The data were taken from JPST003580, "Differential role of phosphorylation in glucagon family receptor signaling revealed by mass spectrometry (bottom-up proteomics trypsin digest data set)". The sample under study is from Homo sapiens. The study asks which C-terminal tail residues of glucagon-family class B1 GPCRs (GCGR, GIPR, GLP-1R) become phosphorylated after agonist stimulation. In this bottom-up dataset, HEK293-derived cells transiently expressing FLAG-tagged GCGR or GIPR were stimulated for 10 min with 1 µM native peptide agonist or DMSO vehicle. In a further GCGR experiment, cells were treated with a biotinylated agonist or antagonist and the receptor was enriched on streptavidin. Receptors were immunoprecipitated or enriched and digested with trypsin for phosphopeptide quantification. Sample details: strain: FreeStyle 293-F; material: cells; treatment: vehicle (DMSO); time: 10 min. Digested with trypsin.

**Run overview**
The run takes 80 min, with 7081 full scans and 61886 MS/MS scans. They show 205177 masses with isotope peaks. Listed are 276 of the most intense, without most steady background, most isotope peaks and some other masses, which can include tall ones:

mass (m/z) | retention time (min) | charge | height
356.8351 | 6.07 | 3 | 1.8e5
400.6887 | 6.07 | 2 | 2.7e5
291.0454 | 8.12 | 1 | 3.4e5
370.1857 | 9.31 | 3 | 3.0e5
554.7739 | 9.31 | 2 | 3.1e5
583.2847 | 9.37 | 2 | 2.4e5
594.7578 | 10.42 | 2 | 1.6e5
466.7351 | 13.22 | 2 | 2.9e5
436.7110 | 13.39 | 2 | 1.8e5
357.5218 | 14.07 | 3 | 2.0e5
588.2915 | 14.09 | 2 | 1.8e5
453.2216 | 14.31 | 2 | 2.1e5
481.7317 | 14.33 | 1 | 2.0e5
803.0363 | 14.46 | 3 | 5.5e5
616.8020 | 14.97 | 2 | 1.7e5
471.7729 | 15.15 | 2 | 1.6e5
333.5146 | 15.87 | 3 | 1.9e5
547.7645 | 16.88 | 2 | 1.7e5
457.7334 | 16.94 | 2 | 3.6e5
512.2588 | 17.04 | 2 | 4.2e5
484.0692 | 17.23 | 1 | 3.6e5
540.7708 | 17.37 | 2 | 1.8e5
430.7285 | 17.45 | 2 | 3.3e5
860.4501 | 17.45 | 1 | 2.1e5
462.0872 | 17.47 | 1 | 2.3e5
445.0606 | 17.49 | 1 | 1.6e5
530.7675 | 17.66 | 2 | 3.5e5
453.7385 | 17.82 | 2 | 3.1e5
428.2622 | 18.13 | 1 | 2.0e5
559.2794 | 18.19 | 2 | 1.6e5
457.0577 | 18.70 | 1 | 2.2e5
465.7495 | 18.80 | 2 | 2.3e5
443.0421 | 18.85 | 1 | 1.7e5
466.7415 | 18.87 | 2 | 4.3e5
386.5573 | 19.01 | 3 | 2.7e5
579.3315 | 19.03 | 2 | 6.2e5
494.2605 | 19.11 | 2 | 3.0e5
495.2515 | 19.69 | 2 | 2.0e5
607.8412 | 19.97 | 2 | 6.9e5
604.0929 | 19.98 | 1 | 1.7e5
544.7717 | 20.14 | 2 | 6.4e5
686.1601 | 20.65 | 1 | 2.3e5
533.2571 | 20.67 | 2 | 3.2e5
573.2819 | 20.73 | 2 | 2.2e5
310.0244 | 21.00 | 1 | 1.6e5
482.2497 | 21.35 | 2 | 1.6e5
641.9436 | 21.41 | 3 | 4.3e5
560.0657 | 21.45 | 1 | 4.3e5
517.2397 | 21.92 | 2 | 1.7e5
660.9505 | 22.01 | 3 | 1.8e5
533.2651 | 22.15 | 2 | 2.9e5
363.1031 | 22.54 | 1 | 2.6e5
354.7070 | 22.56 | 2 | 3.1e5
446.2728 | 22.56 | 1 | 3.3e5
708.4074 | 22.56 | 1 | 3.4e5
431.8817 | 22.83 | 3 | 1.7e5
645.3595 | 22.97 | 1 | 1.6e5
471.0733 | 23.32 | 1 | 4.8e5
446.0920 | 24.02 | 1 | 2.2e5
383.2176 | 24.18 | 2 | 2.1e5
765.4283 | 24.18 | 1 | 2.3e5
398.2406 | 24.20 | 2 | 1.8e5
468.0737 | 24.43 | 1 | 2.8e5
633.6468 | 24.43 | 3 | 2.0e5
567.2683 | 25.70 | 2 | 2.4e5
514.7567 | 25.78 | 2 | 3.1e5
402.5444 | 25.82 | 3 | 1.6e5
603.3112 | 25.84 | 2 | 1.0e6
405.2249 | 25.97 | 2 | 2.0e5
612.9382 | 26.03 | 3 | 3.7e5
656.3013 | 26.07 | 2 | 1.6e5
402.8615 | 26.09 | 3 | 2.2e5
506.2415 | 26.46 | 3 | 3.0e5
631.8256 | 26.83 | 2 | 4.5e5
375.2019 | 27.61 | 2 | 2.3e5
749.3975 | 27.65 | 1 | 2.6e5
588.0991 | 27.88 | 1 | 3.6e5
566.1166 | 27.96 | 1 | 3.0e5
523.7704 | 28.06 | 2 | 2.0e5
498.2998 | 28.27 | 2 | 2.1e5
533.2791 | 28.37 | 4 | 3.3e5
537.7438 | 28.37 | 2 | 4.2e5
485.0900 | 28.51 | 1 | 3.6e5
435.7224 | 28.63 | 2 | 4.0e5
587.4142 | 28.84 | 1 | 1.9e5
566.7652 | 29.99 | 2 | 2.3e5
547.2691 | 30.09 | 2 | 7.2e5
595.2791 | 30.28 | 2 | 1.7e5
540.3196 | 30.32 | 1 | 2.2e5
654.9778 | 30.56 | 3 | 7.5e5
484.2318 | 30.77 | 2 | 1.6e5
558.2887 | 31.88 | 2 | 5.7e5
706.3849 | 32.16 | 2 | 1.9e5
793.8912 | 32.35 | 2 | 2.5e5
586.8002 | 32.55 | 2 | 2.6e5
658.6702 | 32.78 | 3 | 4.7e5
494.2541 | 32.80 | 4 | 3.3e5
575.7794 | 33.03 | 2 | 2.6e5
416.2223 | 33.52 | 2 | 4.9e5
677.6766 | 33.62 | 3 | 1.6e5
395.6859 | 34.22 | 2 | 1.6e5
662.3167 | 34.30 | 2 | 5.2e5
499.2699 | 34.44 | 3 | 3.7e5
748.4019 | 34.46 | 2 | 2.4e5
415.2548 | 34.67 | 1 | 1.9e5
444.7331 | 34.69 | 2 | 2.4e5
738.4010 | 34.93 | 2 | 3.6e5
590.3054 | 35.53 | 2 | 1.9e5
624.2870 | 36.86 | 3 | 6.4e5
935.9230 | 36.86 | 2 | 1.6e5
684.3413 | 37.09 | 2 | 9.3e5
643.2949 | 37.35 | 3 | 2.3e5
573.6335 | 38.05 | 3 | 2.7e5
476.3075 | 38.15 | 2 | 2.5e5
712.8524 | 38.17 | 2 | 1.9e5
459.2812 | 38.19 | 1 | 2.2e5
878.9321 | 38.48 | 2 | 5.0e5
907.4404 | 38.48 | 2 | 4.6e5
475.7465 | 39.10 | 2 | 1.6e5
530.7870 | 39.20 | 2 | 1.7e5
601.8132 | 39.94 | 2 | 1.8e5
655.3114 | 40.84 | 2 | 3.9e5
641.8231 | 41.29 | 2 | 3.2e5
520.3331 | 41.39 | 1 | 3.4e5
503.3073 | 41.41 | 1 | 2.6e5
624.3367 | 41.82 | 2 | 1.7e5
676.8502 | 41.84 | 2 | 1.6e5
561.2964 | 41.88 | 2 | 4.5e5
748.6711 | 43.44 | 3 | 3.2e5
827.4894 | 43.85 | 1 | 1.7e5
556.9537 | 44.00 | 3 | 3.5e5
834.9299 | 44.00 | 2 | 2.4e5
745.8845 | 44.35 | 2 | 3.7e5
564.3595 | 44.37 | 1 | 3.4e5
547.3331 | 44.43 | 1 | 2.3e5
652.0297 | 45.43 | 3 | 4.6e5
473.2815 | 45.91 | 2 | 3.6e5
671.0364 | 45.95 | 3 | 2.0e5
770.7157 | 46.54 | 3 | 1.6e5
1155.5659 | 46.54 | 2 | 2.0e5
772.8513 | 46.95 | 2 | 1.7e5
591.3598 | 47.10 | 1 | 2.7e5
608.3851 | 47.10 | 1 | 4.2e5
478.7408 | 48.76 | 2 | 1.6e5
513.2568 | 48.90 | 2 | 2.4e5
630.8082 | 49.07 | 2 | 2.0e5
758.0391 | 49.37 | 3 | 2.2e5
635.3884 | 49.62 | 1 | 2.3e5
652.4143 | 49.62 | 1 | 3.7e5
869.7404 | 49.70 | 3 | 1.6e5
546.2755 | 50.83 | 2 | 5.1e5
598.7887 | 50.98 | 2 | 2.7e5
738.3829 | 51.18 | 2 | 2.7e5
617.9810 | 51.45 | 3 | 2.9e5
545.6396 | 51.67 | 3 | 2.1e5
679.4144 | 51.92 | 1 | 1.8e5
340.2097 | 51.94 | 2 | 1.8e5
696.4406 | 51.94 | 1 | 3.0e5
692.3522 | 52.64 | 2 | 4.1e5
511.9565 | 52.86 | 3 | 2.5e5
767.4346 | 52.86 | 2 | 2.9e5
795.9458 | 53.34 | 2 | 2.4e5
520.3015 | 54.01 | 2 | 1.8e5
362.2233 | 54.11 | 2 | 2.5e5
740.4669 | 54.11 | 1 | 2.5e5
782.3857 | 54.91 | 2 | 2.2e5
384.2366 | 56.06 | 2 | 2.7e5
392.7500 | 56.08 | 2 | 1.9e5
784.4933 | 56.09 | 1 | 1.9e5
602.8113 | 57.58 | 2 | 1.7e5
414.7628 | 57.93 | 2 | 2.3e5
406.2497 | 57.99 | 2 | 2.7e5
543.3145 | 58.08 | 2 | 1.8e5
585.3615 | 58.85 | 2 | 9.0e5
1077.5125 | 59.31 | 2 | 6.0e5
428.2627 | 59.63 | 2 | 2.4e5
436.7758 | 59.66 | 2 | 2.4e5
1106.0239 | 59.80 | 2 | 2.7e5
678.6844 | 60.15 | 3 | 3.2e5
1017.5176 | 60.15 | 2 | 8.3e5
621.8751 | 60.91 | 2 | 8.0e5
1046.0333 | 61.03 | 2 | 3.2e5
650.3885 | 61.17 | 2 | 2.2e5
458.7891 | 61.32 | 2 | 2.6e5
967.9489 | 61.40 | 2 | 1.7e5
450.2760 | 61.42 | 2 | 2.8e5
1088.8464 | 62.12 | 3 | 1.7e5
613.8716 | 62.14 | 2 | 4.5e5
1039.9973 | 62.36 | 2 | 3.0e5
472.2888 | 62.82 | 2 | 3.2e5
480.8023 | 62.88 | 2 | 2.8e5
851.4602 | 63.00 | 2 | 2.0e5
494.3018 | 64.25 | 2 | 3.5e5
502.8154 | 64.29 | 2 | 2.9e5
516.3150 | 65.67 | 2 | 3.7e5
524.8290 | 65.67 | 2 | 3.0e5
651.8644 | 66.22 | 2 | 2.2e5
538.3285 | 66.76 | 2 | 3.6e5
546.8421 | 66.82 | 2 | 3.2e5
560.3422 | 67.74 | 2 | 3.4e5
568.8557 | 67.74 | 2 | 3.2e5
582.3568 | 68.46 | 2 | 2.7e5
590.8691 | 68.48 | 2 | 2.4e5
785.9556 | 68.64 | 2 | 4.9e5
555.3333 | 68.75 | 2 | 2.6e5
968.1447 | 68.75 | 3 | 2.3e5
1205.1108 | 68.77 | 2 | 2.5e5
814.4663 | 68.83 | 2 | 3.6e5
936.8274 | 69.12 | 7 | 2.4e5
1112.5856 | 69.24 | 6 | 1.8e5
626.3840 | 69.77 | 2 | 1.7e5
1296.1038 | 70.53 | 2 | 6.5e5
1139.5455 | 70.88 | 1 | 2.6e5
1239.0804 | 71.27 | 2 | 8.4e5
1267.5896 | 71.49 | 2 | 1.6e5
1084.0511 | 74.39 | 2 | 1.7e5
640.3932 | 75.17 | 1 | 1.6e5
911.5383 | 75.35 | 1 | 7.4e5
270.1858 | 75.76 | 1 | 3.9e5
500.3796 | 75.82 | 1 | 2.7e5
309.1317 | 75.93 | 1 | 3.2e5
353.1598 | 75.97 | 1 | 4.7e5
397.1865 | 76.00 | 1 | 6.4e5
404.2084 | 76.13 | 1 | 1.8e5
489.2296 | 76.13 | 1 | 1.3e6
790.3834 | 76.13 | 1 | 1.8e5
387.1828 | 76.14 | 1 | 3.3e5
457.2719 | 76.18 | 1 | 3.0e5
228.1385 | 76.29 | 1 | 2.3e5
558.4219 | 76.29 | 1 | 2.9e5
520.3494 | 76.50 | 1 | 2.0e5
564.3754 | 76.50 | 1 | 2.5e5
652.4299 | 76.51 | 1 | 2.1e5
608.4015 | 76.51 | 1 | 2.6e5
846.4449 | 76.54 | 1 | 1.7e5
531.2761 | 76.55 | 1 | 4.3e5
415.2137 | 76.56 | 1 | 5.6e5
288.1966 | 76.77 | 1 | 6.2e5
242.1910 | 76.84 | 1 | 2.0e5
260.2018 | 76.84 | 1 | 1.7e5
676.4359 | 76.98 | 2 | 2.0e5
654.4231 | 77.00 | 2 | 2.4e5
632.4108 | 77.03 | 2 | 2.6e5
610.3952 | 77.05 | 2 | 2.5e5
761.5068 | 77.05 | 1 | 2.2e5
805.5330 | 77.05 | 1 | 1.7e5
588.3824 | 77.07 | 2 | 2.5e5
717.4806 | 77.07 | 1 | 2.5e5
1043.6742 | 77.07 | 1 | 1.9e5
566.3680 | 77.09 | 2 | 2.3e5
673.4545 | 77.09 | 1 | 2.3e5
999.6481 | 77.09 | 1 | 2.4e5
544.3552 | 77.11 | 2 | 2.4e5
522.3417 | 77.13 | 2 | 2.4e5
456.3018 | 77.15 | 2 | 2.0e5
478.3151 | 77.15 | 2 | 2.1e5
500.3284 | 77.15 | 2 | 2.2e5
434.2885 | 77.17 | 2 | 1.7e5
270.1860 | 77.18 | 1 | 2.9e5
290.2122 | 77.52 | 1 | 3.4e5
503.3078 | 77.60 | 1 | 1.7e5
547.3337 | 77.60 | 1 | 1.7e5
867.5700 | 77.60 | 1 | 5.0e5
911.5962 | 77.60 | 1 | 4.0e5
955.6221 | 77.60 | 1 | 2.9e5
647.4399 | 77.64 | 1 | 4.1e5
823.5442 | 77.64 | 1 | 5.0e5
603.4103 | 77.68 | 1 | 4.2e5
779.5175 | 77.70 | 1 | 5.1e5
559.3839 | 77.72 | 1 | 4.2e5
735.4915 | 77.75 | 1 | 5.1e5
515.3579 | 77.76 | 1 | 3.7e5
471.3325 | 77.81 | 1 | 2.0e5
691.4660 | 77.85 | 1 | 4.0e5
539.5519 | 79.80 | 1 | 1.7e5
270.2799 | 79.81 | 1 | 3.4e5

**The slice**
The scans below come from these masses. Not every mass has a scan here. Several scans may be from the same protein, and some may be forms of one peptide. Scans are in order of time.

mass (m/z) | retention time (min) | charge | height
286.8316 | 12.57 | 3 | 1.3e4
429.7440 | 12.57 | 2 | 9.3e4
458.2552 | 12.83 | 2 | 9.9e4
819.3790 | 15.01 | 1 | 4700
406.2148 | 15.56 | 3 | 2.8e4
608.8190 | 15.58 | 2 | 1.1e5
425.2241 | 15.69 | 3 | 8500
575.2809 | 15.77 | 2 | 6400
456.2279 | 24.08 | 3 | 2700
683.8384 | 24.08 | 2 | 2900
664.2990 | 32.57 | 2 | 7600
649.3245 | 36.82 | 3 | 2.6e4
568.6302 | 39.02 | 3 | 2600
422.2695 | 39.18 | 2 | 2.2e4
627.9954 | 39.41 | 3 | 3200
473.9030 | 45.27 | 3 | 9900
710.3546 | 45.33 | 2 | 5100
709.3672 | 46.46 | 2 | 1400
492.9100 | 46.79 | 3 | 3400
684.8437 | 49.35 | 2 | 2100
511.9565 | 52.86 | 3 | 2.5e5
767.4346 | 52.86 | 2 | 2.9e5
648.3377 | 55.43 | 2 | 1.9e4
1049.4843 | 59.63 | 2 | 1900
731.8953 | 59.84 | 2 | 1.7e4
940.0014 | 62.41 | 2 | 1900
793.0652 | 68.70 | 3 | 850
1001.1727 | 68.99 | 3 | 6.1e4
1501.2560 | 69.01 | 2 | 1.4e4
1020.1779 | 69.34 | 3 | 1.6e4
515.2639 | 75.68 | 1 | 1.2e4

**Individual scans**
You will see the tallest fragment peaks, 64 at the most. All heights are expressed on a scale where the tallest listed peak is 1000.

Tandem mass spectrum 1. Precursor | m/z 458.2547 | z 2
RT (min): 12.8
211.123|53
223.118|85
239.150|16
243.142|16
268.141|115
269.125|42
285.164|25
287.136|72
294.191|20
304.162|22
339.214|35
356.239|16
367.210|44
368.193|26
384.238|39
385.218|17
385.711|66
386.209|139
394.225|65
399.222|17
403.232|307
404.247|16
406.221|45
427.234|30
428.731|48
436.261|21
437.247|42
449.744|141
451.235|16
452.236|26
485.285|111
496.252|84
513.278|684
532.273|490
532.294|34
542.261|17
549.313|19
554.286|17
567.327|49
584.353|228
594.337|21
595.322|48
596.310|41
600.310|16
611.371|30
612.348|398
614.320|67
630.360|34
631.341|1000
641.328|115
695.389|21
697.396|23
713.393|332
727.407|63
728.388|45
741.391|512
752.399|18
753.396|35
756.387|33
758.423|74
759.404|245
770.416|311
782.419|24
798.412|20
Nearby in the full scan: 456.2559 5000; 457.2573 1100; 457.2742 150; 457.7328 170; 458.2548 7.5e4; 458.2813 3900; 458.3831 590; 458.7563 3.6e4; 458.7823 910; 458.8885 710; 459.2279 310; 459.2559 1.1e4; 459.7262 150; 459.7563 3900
Best candidate: [Carbamidomethyl]-ARVEVER (confidence 0.90)
Explained peaks:
268.141 → b2-17
285.164 → b2
287.136 → y2-17
304.162 → y2
356.239 → a3
367.210 → b3-17
384.238 → b3
385.218 → y3-18
385.711 → y6-17^2+
394.225 → y6^2+
403.232 → y3
449.744 → precursor-17^2+
485.285 → a4
496.252 → b4-17
513.278 → b4
532.273 → y4
584.353 → a5
594.337 → b5-18
595.322 → b5-17
612.348 → b5
614.320 → y5-17
631.341 → y5
713.393 → a6
741.391 → b6
770.416 → y6-17

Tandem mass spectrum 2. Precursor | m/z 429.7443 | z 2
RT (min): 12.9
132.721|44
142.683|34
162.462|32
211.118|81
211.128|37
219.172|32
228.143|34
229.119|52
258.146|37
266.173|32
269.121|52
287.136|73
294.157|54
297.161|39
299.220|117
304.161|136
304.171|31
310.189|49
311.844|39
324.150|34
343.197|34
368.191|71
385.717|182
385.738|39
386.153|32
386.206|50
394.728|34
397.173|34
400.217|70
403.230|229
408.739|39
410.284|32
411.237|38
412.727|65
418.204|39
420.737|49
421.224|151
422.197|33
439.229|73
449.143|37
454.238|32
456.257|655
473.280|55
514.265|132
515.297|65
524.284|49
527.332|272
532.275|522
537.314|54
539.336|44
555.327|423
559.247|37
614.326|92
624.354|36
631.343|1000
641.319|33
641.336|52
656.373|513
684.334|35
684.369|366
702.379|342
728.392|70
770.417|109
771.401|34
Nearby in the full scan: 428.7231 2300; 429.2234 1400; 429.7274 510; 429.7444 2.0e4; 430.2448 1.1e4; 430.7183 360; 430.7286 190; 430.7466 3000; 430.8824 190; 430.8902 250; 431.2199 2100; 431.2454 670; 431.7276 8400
Relative to scan 1, the neutral mass is about 57.02 Da lighter. Shared peaks include scan 1's y2, y3, y4 and y5. Shifted by that mass: scan 1's b2 to 228.143, b4 to 456.257, b5 to 555.327, b6 to 684.369.
Best candidate: ARVEVER (confidence 0.98)
Explained peaks:
211.118 → b2-17
228.143 → b2
229.119 → internal-VE
287.136 → y2-17
299.220 → a3
304.161 → y2
310.189 → b3-17
385.717 → y6-17^2+
386.206 → y3-17
403.230 → y3
420.737 → precursor-18^2+
439.229 → b4-17
456.257 → b4
514.265 → y4-18
527.332 → a5
532.275 → y4
537.314 → b5-18
555.327 → b5
631.343 → y5
656.373 → a6
684.369 → b6
770.417 → y6-17

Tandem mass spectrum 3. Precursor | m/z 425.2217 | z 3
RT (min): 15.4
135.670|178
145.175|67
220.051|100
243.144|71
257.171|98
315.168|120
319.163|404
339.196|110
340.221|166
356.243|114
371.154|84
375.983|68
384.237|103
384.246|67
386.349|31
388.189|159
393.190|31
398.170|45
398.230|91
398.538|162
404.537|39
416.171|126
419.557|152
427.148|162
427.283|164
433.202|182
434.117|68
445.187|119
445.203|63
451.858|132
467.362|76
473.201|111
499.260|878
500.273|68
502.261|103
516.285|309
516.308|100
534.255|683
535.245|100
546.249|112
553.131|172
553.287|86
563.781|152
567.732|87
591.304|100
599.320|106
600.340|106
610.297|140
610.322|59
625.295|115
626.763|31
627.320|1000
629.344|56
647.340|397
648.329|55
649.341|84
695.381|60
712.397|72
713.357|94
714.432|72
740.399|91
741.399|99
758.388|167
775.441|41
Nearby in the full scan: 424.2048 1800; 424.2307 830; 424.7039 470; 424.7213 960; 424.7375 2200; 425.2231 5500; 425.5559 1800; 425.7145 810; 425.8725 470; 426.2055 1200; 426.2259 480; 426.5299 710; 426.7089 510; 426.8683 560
Best candidate: RQVDQLTND[Carbamidomethyl]K (confidence 0.70)
Explained peaks:
257.171 → a2
315.168 → y5-18^2+
319.163 → y2
356.243 → a3
384.237 → b3
416.171 → y3-17
433.202 → y3
499.260 → b4
534.255 → y4
610.297 → b5-17
627.320 → b5
647.340 → y5
740.399 → b6

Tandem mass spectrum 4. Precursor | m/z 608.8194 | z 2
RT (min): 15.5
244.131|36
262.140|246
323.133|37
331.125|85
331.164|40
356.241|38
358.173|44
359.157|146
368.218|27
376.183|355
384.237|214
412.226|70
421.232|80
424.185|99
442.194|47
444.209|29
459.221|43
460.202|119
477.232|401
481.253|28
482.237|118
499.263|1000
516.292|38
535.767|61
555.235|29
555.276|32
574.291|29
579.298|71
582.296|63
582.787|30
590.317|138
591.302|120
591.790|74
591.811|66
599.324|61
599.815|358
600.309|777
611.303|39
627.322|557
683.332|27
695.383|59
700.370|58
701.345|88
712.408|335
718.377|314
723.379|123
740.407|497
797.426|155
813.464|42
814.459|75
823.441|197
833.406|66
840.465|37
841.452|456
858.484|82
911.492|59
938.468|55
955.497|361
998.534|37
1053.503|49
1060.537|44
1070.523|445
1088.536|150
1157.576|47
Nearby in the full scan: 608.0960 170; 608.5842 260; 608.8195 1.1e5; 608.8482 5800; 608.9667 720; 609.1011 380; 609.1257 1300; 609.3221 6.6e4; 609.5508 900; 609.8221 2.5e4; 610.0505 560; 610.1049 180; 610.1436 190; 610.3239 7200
Best candidate: RQVDQLTNDK (confidence 0.99)
Explained peaks:
244.131 → y2-18
262.140 → y2
331.125 → internal-TND
356.241 → a3
358.173 → y3-18
359.157 → y3-17
376.183 → y3
384.237 → b3
412.226 → b7-18^2+
421.232 → b7^2+
444.209 → internal-LTND
459.221 → y4-18
460.202 → y4-17
477.232 → y4
481.253 → b4-18
482.237 → b4-17
499.263 → b4
535.767 → b9^2+
590.317 → y5
599.324 → a5
599.815 → precursor-18^2+
600.309 → precursor-17^2+
627.322 → b5
700.370 → y6-18
701.345 → y6-17
712.408 → a6
718.377 → y6
723.379 → b6-17
740.407 → b6
813.464 → a7
823.441 → b7-18
833.406 → y7
841.452 → b7
938.468 → b8-17
955.497 → b8
1053.503 → b9-17
1060.537 → y9
1070.523 → b9

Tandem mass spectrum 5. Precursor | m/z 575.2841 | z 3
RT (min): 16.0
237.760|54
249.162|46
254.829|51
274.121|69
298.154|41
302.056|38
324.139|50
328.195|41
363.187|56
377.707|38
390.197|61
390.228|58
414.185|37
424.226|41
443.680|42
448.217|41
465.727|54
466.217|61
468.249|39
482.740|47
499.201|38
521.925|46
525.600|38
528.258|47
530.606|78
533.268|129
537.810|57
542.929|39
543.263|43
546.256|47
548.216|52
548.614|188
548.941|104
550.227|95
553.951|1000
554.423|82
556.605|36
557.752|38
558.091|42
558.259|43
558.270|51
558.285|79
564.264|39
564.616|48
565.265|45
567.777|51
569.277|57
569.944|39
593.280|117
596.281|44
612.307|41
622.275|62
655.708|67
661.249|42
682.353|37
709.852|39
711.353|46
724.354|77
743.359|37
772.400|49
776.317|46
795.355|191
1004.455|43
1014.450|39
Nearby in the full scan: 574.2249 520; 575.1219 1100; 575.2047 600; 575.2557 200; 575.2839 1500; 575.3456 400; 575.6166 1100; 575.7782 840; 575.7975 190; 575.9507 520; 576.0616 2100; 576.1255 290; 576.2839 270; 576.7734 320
Best candidate: [Carbamidomethyl]-RM[Oxidation]FGGPGTASRPSSSR (confidence 0.35)
Explained peaks:
274.121 → b4-18^2+
424.226 → y8^2+
466.217 → b9-17^2+
533.268 → y5
543.263 → y11-17^2+
553.951 → precursor-64^3+
565.265 → b4
569.277 → precursor-18^3+
596.281 → b11^2+
622.275 → b5
682.353 → y14^2+

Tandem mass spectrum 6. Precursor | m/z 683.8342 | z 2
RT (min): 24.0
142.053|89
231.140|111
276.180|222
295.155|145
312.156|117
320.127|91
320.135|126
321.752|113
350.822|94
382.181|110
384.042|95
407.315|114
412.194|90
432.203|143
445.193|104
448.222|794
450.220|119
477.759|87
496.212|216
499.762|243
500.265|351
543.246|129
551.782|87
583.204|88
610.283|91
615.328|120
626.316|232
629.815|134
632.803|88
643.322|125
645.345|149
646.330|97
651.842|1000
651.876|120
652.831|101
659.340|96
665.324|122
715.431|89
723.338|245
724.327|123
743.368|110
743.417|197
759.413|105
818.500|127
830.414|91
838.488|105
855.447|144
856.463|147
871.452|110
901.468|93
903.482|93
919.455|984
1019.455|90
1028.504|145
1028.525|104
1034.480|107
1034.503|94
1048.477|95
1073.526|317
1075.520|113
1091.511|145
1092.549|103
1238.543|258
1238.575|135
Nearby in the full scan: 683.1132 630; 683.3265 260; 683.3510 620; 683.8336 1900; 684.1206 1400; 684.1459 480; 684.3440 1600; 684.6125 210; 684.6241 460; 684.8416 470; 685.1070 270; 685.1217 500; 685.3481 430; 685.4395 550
Best candidate: KFGDPVVQSDM[Oxidation]K (confidence 0.99)
Explained peaks:
312.156 → internal-DPV
320.127 → internal-FGD
448.222 → b4
496.212 → y4
626.316 → internal-PVVQSD
651.842 → precursor-64^2+
659.340 → y6-64
723.338 → y6
743.417 → b7
871.452 → b8
919.455 → y8
1034.480 → y9
1073.526 → b10
1091.511 → y10
1238.575 → y11

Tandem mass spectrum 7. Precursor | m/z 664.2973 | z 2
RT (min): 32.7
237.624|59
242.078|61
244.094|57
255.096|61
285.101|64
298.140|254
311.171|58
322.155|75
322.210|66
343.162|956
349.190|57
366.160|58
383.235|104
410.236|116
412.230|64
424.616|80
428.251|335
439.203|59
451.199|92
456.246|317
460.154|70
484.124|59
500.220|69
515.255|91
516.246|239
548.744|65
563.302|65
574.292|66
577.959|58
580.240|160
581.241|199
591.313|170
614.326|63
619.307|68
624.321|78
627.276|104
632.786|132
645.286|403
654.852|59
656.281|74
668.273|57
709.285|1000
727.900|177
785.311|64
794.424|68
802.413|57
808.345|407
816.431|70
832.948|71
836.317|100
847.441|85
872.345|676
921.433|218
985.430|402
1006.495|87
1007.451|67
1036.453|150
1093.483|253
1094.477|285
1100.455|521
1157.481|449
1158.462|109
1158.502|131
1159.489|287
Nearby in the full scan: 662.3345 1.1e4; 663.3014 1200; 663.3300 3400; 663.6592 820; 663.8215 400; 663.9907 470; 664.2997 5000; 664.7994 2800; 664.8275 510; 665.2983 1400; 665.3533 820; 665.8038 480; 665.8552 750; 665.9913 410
Best candidate: [Carbamidomethyl]-LGDLYEEEM[Oxidation]R (confidence 0.85)
Explained peaks:
322.155 → y2
343.162 → b3
428.251 → a4
451.199 → y3
456.246 → b4
516.246 → y4-64
580.240 → y4
591.313 → a5
619.307 → b5
645.286 → y5-64
709.285 → y5
808.345 → y6-64
872.345 → y6
921.433 → y7-64
985.430 → y7
1036.453 → y8-64
1093.483 → y9-64
1094.477 → y9-64 13C
1100.455 → y8
1157.481 → y9

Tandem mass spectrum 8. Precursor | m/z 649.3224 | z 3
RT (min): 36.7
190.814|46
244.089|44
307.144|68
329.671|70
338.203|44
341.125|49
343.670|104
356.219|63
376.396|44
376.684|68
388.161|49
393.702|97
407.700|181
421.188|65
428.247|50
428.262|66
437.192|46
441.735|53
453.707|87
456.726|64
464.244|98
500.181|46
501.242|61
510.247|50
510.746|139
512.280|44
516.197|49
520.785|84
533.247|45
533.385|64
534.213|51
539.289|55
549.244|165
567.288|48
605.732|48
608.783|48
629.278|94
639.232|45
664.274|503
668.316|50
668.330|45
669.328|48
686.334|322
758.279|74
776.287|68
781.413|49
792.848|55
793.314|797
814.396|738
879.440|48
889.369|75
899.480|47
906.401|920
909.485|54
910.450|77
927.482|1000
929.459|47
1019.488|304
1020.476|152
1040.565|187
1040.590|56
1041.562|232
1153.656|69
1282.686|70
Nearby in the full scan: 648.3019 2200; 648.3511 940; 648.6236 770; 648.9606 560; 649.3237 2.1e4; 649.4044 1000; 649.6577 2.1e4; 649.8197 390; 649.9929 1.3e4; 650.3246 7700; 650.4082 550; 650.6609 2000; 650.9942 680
Best candidate: EAVEKELGALQQC[Carbamidomethyl]WER (confidence 0.60)
Explained peaks:
343.670 → b6^2+
464.244 → b9^2+
501.242 → y7-18^2+
510.247 → y7^2+
512.280 → b10-17^2+
520.785 → b10^2+
539.289 → b5-18
668.330 → b6-18
686.334 → b6
781.413 → b7-18
889.369 → y6-17
899.480 → a9
906.401 → y6
909.485 → b9-18
910.450 → b9-17
927.482 → b9
1019.488 → y7
1040.565 → b10
1041.562 → b10 13C

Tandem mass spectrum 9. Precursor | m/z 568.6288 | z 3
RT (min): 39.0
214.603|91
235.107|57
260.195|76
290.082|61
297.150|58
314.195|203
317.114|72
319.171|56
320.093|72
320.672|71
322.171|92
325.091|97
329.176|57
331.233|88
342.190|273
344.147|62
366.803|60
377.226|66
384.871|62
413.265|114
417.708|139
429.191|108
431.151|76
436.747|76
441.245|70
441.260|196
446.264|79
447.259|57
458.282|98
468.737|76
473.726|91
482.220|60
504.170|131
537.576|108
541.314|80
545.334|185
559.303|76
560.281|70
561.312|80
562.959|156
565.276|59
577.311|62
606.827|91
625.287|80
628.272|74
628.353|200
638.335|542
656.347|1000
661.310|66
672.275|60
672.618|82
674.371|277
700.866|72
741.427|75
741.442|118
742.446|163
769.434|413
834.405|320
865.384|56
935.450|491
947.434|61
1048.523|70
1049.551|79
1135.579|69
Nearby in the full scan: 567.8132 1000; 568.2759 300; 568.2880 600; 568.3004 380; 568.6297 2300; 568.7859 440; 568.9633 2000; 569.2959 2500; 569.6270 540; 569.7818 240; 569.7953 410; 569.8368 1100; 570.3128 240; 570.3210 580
Best candidate: [Carbamidomethyl]-RQVQSLTC[Carbamidomethyl]EVDALK (confidence 0.75)
Explained peaks:
260.195 → y2
290.082 → internal-C[Carbamidomethyl]E
314.195 → a2
329.176 → y6-17^2+
331.233 → y3
342.190 → b2
344.147 → internal-EVD
413.265 → a3
417.708 → y7^2+
441.260 → b3
446.264 → y4
545.334 → y5
562.959 → precursor-17^3+
628.353 → a5
638.335 → b5-18
656.347 → b5
674.371 → y6
741.442 → a6
769.434 → b6
834.405 → y7
935.450 → y8
1048.523 → y9
1135.579 → y10

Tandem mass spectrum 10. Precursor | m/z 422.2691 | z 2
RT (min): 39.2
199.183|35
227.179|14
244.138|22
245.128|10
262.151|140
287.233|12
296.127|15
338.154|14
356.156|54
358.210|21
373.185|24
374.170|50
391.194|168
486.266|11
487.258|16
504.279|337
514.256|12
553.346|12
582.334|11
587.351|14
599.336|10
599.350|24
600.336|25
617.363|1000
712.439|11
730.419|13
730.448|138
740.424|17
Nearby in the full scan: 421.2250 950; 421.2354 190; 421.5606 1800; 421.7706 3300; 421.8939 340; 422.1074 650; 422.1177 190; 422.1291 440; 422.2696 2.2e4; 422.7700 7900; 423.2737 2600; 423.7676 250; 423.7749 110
Best candidate: not identified

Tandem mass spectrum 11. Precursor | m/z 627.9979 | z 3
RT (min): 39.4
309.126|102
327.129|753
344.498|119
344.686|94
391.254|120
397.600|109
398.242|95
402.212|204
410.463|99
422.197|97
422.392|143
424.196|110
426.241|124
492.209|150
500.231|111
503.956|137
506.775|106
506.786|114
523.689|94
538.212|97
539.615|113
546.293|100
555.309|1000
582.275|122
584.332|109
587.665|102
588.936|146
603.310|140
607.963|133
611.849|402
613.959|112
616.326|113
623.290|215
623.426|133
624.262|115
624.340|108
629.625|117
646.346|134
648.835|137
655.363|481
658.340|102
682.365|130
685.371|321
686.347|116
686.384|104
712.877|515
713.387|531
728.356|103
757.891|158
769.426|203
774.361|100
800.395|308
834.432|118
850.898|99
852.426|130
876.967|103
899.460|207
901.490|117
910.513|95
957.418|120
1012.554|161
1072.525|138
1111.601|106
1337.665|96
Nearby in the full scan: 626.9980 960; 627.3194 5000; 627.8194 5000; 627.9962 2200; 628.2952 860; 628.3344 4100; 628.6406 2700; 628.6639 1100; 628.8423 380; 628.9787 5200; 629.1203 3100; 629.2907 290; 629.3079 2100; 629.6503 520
Best candidate: ETNLDSLPLVDTH[Carbamidomethyl]SKR (confidence 0.70)
Explained peaks:
327.129 → b3-18
506.775 → y8^2+
546.293 → y9-18^2+
555.309 → y9^2+
584.332 → y4
611.849 → y10^2+
655.363 → y11^2+
685.371 → y5
712.877 → y12^2+
769.426 → y13^2+
800.395 → y6
852.426 → b8-18
876.967 → y15^2+
899.460 → y7
1012.554 → y8

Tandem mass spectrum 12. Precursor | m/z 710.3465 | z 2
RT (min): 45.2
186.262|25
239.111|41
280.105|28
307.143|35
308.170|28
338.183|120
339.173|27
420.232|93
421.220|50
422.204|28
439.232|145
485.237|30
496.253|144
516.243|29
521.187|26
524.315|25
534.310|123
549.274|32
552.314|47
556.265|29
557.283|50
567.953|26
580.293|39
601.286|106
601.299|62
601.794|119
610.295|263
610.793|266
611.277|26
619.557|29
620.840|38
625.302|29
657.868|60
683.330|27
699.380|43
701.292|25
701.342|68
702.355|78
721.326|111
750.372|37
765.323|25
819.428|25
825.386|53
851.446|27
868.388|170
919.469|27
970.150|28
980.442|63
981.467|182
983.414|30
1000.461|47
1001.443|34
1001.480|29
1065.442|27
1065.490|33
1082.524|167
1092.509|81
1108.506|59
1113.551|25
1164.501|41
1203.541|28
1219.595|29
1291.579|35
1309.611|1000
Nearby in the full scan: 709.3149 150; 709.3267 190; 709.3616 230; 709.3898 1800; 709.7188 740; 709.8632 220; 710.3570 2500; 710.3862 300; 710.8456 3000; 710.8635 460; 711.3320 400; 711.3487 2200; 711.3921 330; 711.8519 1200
Best candidate: SLHTLFGDELC[Carbamidomethyl]K (confidence 0.99)
Explained peaks:
307.143 → y2
338.183 → b3
420.232 → y3
421.220 → b4-18
439.232 → b4
534.310 → b5-18
549.274 → y4
552.314 → b5
557.283 → b10^2+
601.286 → y10-18^2+
601.794 → y10-18^2+ 13C
610.295 → y10^2+
610.793 → y10^2+ 13C
699.380 → b6
701.342 → precursor-18^2+
721.326 → y6
868.388 → y7
981.467 → y8
1000.461 → b9
1065.490 → y9-17
1082.524 → y9
1113.551 → b10
1219.595 → y10

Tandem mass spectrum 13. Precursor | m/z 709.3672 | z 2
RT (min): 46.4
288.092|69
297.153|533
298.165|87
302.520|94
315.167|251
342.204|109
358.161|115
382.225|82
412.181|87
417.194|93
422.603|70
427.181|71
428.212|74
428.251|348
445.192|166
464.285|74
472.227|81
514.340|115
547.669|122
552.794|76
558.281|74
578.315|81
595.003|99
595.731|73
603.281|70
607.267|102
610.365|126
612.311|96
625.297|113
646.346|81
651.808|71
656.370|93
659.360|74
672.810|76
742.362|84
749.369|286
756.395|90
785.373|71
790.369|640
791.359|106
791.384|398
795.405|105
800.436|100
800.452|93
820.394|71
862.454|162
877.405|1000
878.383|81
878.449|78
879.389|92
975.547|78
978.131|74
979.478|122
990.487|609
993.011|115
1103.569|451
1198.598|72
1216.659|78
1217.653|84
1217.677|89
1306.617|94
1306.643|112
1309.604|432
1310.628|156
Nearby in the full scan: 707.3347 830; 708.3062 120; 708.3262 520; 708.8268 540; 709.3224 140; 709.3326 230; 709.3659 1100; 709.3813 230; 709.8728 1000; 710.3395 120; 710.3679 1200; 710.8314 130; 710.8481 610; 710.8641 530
Best candidate: [Carbamidomethyl]-GSIIISPC[Carbamidomethyl]VVC[Carbamidomethyl]R (confidence 0.35)
Explained peaks:
297.153 → b3-18
315.167 → b3
417.194 → y3-17
428.251 → b4
610.365 → b6-18
790.369 → y6
877.405 → y7
990.487 → y8
1103.569 → y9
1216.659 → y10
1217.653 → y10 13C

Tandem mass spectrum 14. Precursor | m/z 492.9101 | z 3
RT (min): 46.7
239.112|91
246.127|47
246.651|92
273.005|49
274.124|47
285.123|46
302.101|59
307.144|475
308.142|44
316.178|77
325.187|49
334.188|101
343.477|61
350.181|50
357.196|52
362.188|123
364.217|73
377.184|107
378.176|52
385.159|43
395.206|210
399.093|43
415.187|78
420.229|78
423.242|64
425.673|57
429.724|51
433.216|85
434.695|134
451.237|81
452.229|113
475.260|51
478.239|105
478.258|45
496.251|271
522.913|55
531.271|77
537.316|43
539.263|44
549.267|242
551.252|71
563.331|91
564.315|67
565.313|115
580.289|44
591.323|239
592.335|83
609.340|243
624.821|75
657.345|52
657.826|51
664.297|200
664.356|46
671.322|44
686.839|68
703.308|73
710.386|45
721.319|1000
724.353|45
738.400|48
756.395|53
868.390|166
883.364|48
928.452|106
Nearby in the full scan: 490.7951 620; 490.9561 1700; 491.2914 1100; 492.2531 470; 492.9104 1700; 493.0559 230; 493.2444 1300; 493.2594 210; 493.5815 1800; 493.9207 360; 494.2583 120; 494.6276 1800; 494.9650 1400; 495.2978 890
Compared with scan 12, this peptide measures about 57.03 Da heavier. The peaks in common include scan 12's y2, y3, y4, y6 and y7. Shifted by that mass: scan 12's b3 to 395.206, b4 to 496.251, b5 to 609.340, b6 to 756.395.
Best candidate: [Carbamidomethyl]-SLHTLFGDELC[Carbamidomethyl]K (confidence 0.60); or SLH[Carbamidomethyl]TLFGDELC[Carbamidomethyl]K (confidence 0.10)
Too few site-determining ions to place the modification firmly.
Explained peaks (first sequence):
239.112 → internal-HT
246.127 → internal-LC[Carbamidomethyl]-28
274.124 → internal-LC[Carbamidomethyl]
307.144 → y2
395.206 → b3
420.229 → y3
434.695 → y7^2+
478.239 → b4-18
496.251 → b4
549.267 → y4
591.323 → b5-18
609.340 → b5
657.826 → y11-18^2+
664.297 → y5
703.308 → y6-18
721.319 → y6
738.400 → b6-18
756.395 → b6
868.390 → y7
928.452 → b8

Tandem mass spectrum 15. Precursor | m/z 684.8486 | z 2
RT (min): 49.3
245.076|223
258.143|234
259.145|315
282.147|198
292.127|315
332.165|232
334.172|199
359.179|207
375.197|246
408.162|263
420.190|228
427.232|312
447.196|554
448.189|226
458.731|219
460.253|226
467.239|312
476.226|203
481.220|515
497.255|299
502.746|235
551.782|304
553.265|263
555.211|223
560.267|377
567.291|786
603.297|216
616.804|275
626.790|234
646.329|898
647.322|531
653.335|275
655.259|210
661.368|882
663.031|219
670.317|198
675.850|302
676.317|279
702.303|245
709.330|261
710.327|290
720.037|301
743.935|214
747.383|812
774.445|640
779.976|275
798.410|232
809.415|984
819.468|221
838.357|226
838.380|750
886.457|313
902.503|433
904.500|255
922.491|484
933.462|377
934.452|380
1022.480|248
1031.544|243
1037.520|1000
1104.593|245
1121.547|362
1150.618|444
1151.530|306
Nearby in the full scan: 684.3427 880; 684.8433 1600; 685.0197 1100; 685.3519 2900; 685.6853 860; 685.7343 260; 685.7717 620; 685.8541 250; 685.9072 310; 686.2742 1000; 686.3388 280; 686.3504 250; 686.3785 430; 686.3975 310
Best candidate: no confident match

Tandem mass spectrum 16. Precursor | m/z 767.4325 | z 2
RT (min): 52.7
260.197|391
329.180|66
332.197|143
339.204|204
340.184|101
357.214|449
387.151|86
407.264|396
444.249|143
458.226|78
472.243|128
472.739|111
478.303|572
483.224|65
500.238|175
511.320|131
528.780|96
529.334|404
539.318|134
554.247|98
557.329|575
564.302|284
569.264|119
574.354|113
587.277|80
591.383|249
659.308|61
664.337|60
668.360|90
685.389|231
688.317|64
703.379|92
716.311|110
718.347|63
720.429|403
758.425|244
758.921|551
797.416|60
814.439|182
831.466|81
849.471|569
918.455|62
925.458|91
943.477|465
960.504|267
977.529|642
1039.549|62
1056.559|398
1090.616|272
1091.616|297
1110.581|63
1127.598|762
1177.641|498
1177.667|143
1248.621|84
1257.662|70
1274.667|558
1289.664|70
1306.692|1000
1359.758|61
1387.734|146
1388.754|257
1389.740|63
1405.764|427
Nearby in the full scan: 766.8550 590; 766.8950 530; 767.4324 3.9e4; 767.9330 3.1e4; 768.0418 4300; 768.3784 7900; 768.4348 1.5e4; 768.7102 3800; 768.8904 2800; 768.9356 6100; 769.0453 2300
Best candidate: KVESLQEEIAFLK (confidence 0.99)
Explained peaks:
260.197 → y2
329.180 → internal-SLQ
332.197 → internal-IAF
339.204 → b3-18
340.184 → b3-17
357.214 → b3
387.151 → internal-QEE
407.264 → y3
444.249 → b4
458.226 → internal-ESLQ
472.243 → b8^2+
478.303 → y4
500.238 → internal-LQEE
528.780 → b9^2+
529.334 → a5
539.318 → b5-18
557.329 → b5
564.302 → b10^2+
574.354 → y5-17
591.383 → y5
668.360 → b6-17
685.389 → b6
703.379 → y12^2+
720.429 → y6
758.425 → precursor-18^2+
758.921 → precursor-17^2+
797.416 → b7-17
814.439 → b7
831.466 → y7-18
849.471 → y7
925.458 → b8-18
943.477 → b8
960.504 → y8-17
977.529 → y8
1056.559 → b9
1090.616 → y9
1091.616 → y9 13C
1110.581 → b10-17
1127.598 → b10
1177.641 → y10
1274.667 → b11
1289.664 → y11-17
1306.692 → y11
1359.758 → a12
1387.734 → b12
1405.764 → y12

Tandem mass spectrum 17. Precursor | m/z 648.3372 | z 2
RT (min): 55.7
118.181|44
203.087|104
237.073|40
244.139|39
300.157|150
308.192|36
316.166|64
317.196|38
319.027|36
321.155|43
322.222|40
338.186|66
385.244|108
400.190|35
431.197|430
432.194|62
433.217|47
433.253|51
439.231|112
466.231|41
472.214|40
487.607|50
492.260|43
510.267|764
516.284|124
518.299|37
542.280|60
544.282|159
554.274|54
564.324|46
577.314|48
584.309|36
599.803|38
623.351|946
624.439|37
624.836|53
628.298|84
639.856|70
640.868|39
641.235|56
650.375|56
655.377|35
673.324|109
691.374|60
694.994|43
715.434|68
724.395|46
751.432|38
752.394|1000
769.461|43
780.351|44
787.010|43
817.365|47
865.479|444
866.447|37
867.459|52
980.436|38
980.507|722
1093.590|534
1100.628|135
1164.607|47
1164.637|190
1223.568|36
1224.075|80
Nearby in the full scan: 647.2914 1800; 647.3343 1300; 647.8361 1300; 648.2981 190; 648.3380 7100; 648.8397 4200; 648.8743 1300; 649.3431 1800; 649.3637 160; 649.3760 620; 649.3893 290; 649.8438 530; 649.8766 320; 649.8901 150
Best candidate: MALDIEIATYR (confidence 0.99)
Explained peaks:
203.087 → b2
300.157 → internal-ALD
316.166 → b3
321.155 → y2-17
338.186 → y2
431.197 → b4
439.231 → y3
492.260 → y4-18
510.267 → y4
516.284 → a5
544.282 → b5
623.351 → y5
673.324 → b6
752.394 → y6
865.479 → y7
980.507 → y8
1093.590 → y9
1164.637 → y10

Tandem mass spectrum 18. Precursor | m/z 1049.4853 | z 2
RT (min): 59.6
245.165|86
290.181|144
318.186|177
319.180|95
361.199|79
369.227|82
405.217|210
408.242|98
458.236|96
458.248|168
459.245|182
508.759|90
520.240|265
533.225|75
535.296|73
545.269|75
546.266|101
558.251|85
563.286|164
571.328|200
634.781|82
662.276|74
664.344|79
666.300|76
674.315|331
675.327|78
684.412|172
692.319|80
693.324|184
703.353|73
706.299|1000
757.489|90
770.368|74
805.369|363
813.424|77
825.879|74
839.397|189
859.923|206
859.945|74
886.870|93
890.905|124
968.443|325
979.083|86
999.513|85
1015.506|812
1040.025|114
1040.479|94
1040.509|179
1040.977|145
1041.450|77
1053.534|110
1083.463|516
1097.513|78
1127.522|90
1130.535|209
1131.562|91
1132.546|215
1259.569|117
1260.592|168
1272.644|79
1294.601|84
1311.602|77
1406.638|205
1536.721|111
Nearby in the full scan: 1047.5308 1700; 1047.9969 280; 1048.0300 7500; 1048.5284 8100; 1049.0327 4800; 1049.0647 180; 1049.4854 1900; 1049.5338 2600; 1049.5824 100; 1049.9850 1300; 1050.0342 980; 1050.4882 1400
Best candidate: [Carbamidomethyl]-LFSASEFEDPLVGEDTER (confidence 0.70)
Explained peaks:
290.181 → a2
318.186 → b2
405.217 → b3
458.236 → b4-18
520.240 → y4
545.269 → b5-18
563.286 → b5
674.315 → b6-18
692.319 → b6
706.299 → y6
805.369 → y7
839.397 → b7
890.905 → y16^2+
968.443 → b8
1015.506 → y9
1040.479 → precursor-18^2+
1040.977 → precursor-17^2+
1083.463 → b9
1130.535 → y10
1259.569 → y11
1406.638 → y12

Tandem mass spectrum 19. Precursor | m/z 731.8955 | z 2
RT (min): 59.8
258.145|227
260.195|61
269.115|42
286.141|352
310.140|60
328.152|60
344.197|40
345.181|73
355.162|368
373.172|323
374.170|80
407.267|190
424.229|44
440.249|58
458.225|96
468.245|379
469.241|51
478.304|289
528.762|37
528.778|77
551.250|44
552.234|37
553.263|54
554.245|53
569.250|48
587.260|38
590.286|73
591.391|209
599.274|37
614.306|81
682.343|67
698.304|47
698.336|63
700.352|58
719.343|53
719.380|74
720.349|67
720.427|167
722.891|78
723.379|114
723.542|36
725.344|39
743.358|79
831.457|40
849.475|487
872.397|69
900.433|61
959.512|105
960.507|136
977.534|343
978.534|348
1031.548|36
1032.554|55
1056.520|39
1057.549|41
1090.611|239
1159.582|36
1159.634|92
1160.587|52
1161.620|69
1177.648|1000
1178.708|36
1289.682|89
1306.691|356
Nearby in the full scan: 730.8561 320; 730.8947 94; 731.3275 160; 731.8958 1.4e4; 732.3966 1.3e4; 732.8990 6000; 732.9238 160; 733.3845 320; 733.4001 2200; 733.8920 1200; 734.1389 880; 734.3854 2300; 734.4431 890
Compared with scan 16, this peptide measures about 71.07 Da lighter. Shared peaks include that scan's y4, y5, y6, y7, y8, y9, y10 and y11. Shifted by that mass: that scan's b3 to 286.141 (b2 here), b4 to 373.172 (b3 here), b6 to 614.306 (b5 here), b7 to 743.358 (b6 here), b8 to 872.397 (b7 here).
Best candidate: [Carbamidomethyl]-VESLQEEIAFLK (confidence 0.85)
Explained peaks:
258.145 → a2
260.195 → y2
286.141 → b2
345.181 → a3
355.162 → b3-18
373.172 → b3
407.267 → y3
458.225 → internal-ESLQ
468.245 → b4-18
478.304 → y4
591.391 → y5
614.306 → b5
720.427 → y6
722.891 → precursor-18^2+
723.379 → precursor-17^2+
725.344 → b6-18
743.358 → b6
831.457 → y7-18
849.475 → y7
872.397 → b7
959.512 → y8-18
960.507 → y8-17
977.534 → y8
978.534 → y8 13C
1056.520 → b9
1090.611 → y9
1159.634 → y10-18
1177.648 → y10
1289.682 → y11-17
1306.691 → y11

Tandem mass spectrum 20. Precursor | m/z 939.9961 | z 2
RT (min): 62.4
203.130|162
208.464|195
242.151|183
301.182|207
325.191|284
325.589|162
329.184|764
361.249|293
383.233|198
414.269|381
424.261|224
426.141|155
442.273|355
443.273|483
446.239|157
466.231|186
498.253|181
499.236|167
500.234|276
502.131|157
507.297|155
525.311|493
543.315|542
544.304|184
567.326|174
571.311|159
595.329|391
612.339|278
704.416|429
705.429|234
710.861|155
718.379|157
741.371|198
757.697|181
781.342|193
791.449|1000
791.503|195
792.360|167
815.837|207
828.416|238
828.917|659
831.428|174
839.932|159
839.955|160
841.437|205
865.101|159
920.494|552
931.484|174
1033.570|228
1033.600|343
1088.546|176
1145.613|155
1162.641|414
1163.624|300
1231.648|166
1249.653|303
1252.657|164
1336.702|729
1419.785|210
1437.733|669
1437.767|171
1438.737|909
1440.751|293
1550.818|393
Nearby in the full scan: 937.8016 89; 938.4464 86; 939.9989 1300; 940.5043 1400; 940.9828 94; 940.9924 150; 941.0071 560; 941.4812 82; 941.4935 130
Best candidate: TVQLTSSELESTLETLK (confidence 0.99)
Explained peaks:
242.151 → internal-QL
301.182 → a3
329.184 → b3
361.249 → y3
414.269 → a4
424.261 → b4-18
442.273 → b4
525.311 → b5-18
543.315 → b5
612.339 → b6-18
704.416 → y6
710.861 → y13-17^2+
791.449 → y7
828.416 → b8-18
831.428 → y15-17^2+
839.932 → y15^2+
920.494 → y8
931.484 → precursor-17^2+
1033.570 → y9
1088.546 → b10
1145.613 → y10-17
1162.641 → y10
1231.648 → y11-18
1249.653 → y11
1336.702 → y12
1437.733 → y13
1438.737 → y13 13C
1550.818 → y14

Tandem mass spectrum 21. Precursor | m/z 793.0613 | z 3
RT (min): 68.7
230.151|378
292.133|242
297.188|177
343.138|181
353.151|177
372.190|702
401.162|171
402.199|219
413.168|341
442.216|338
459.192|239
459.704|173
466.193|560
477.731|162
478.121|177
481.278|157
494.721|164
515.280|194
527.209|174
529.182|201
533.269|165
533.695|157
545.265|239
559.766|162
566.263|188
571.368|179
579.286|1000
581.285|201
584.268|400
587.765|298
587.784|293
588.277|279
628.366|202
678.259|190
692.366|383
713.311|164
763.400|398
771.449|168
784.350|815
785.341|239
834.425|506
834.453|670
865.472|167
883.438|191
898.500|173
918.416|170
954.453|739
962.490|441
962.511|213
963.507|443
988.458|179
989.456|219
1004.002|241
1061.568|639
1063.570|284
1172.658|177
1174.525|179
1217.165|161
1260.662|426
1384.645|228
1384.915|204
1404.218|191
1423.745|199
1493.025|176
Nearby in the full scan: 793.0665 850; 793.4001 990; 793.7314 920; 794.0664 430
Best candidate: [Carbamidomethyl]-SINPDEAVAYGAAVQAAILM[Oxidation]GDK (confidence 0.70)
Explained peaks:
230.151 → a2
372.190 → b3
402.199 → y4-64
413.168 → internal-PDEA
466.193 → y4
515.280 → y5-64
566.263 → b5-18
579.286 → y5
584.268 → b5
628.366 → y6-64
692.366 → y6
713.311 → b6
763.400 → y7
784.350 → b7
834.425 → y8
898.500 → y9-64
954.453 → b9
962.490 → y9
1061.568 → y10
1174.525 → b11
1260.662 → y13
1423.745 → y14

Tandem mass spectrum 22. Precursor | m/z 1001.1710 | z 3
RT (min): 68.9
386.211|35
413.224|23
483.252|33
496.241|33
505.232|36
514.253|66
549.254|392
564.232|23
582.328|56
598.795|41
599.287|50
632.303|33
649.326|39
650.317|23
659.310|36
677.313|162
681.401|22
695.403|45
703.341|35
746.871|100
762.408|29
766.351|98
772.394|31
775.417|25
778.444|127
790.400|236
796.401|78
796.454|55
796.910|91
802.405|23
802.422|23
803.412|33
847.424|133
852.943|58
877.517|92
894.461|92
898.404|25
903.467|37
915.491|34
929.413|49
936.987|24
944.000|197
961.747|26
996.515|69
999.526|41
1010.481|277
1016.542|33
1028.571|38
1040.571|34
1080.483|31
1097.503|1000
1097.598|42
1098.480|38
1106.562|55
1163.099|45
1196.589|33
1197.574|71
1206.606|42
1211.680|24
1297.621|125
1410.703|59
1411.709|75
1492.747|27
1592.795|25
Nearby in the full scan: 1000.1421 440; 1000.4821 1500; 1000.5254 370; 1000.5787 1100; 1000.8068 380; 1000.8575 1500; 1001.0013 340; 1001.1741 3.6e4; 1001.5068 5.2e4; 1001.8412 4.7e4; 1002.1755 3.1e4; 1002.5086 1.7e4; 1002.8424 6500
Best candidate: EIAEAYLGYPVTNAVITVPAYFNDSQR (confidence 0.99)
Explained peaks:
496.241 → b5-18
505.232 → y4
514.253 → b5
549.254 → y9^2+
582.328 → internal-PVTNAV
598.795 → y10^2+
659.310 → b6-18
677.313 → b6
746.871 → y13-17^2+
762.408 → a7
766.351 → y6
772.394 → b7-18
790.400 → b7
847.424 → b8
929.413 → y7
996.515 → y18^2+
1010.481 → b9
1080.483 → y9-17
1097.503 → y9
1106.562 → y20^2+
1163.099 → y21^2+
1206.606 → b11
1297.621 → y11
1410.703 → y12
1411.709 → y12 13C
1492.747 → b14

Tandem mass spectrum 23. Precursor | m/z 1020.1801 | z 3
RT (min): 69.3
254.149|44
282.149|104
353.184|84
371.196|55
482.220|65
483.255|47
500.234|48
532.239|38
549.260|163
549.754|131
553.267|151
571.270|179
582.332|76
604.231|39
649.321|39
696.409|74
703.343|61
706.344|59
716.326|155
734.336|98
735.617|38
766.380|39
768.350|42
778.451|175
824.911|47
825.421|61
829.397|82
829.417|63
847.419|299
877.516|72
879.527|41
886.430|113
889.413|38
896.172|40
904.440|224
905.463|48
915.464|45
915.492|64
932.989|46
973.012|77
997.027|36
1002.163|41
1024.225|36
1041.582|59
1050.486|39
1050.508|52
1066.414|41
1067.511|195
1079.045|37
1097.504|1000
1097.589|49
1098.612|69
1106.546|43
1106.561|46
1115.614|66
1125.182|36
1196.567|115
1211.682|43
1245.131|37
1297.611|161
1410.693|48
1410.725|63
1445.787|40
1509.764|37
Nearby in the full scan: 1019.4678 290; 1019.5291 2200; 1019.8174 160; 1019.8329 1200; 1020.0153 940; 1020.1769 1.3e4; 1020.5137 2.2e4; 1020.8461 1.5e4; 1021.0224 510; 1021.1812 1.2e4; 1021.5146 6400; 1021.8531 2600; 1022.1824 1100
Best candidate: [Carbamidomethyl]-EIAEAYLGYPVTNAVITVPAYFNDSQR (confidence 0.35)
Explained peaks:
282.149 → b2-18
353.184 → b3-18
371.196 → b3
482.220 → b4-18
483.255 → internal-PVTNA
500.234 → b4
549.260 → y9^2+
553.267 → b5-18
571.270 → b5
649.321 → y11^2+
706.344 → a6
716.326 → b6-18
734.336 → b6
829.417 → b7-18
847.419 → b7
886.430 → b8-18
904.440 → b8
1067.511 → b9
1097.504 → y9
1106.561 → y20^2+
1196.567 → y10
1297.611 → y11
1410.693 → y12
1509.764 → y13

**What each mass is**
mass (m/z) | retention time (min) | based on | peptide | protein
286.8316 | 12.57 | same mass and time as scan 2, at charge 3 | ARVEVER | VIM
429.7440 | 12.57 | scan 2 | ARVEVER | VIM
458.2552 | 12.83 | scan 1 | [Carbamidomethyl]-ARVEVER | VIM
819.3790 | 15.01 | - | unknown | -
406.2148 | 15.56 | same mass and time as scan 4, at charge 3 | RQVDQLTNDK | VIM
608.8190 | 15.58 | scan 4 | RQVDQLTNDK | VIM
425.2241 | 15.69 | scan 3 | RQVDQLTND[Carbamidomethyl]K (uncertain) | VIM, if the peptide is right
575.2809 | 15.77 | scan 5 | [Carbamidomethyl]-RM[Oxidation]FGGPGTASRPSSSR (only a guess) | VIM, if the peptide is right
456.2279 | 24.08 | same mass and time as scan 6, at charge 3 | KFGDPVVQSDM[Oxidation]K | HSPA1A
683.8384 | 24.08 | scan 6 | KFGDPVVQSDM[Oxidation]K | HSPA1A
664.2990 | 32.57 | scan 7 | [Carbamidomethyl]-LGDLYEEEM[Oxidation]R | VIM
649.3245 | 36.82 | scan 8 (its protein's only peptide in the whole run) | EAVEKELGALQQC[Carbamidomethyl]WER (uncertain) | TEDC1, if the peptide is right (rests on one peptide)
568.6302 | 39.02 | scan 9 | [Carbamidomethyl]-RQVQSLTC[Carbamidomethyl]EVDALK (uncertain) | VIM, if the peptide is right
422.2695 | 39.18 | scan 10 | unknown | -
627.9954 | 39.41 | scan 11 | ETNLDSLPLVDTH[Carbamidomethyl]SKR (uncertain) | VIM, if the peptide is right
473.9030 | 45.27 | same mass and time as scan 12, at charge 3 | SLHTLFGDELC[Carbamidomethyl]K | ALB of Bos taurus, a contaminant
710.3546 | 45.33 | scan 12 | SLHTLFGDELC[Carbamidomethyl]K | ALB of Bos taurus, a contaminant
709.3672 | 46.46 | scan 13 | [Carbamidomethyl]-GSIIISPC[Carbamidomethyl]VVC[Carbamidomethyl]R (only a guess) | DNAJA3, if the peptide is right
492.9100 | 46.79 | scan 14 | [Carbamidomethyl]-SLHTLFGDELC[Carbamidomethyl]K (uncertain) | ALB of Bos taurus, a contaminant, if the peptide is right
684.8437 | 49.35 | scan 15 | unknown | -
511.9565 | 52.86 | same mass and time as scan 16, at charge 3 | KVESLQEEIAFLK | VIM
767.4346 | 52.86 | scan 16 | KVESLQEEIAFLK | VIM
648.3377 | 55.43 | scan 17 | MALDIEIATYR | VIM (or a close relative)
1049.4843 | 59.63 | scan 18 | [Carbamidomethyl]-LFSASEFEDPLVGEDTER (uncertain) | FDFT1, if the peptide is right
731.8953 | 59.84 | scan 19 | [Carbamidomethyl]-VESLQEEIAFLK | VIM
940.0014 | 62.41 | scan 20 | TVQLTSSELESTLETLK | LRPPRC
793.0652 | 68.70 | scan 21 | [Carbamidomethyl]-SINPDEAVAYGAAVQAAILM[Oxidation]GDK (uncertain) | HSPA1A (or a close relative), if the peptide is right
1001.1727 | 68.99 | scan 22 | EIAEAYLGYPVTNAVITVPAYFNDSQR | HSPA1A
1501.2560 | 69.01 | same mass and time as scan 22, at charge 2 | EIAEAYLGYPVTNAVITVPAYFNDSQR | HSPA1A
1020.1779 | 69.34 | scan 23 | [Carbamidomethyl]-EIAEAYLGYPVTNAVITVPAYFNDSQR (only a guess) | HSPA1A, if the peptide is right
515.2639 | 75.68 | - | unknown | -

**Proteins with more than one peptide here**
- Scans 1, 2, 4, 7, 16, 17 and 19: 6 peptides of Vimentin (VIM, P08670). These scans cover residues 146-155, 159-175, 223-235 and 391-401 of its 466 residues. 1 of the peptides could also come from a close relative. Scans 3, 5, 9 and 11 may belong here too.
- Scans 6 and 22: 2 peptides of Heat shock 70 kDa protein 1A (HSPA1A, P0DMV8). These scans cover residues 77-88 and 129-155 of its 641 residues. Scans 21 and 23 may belong here too.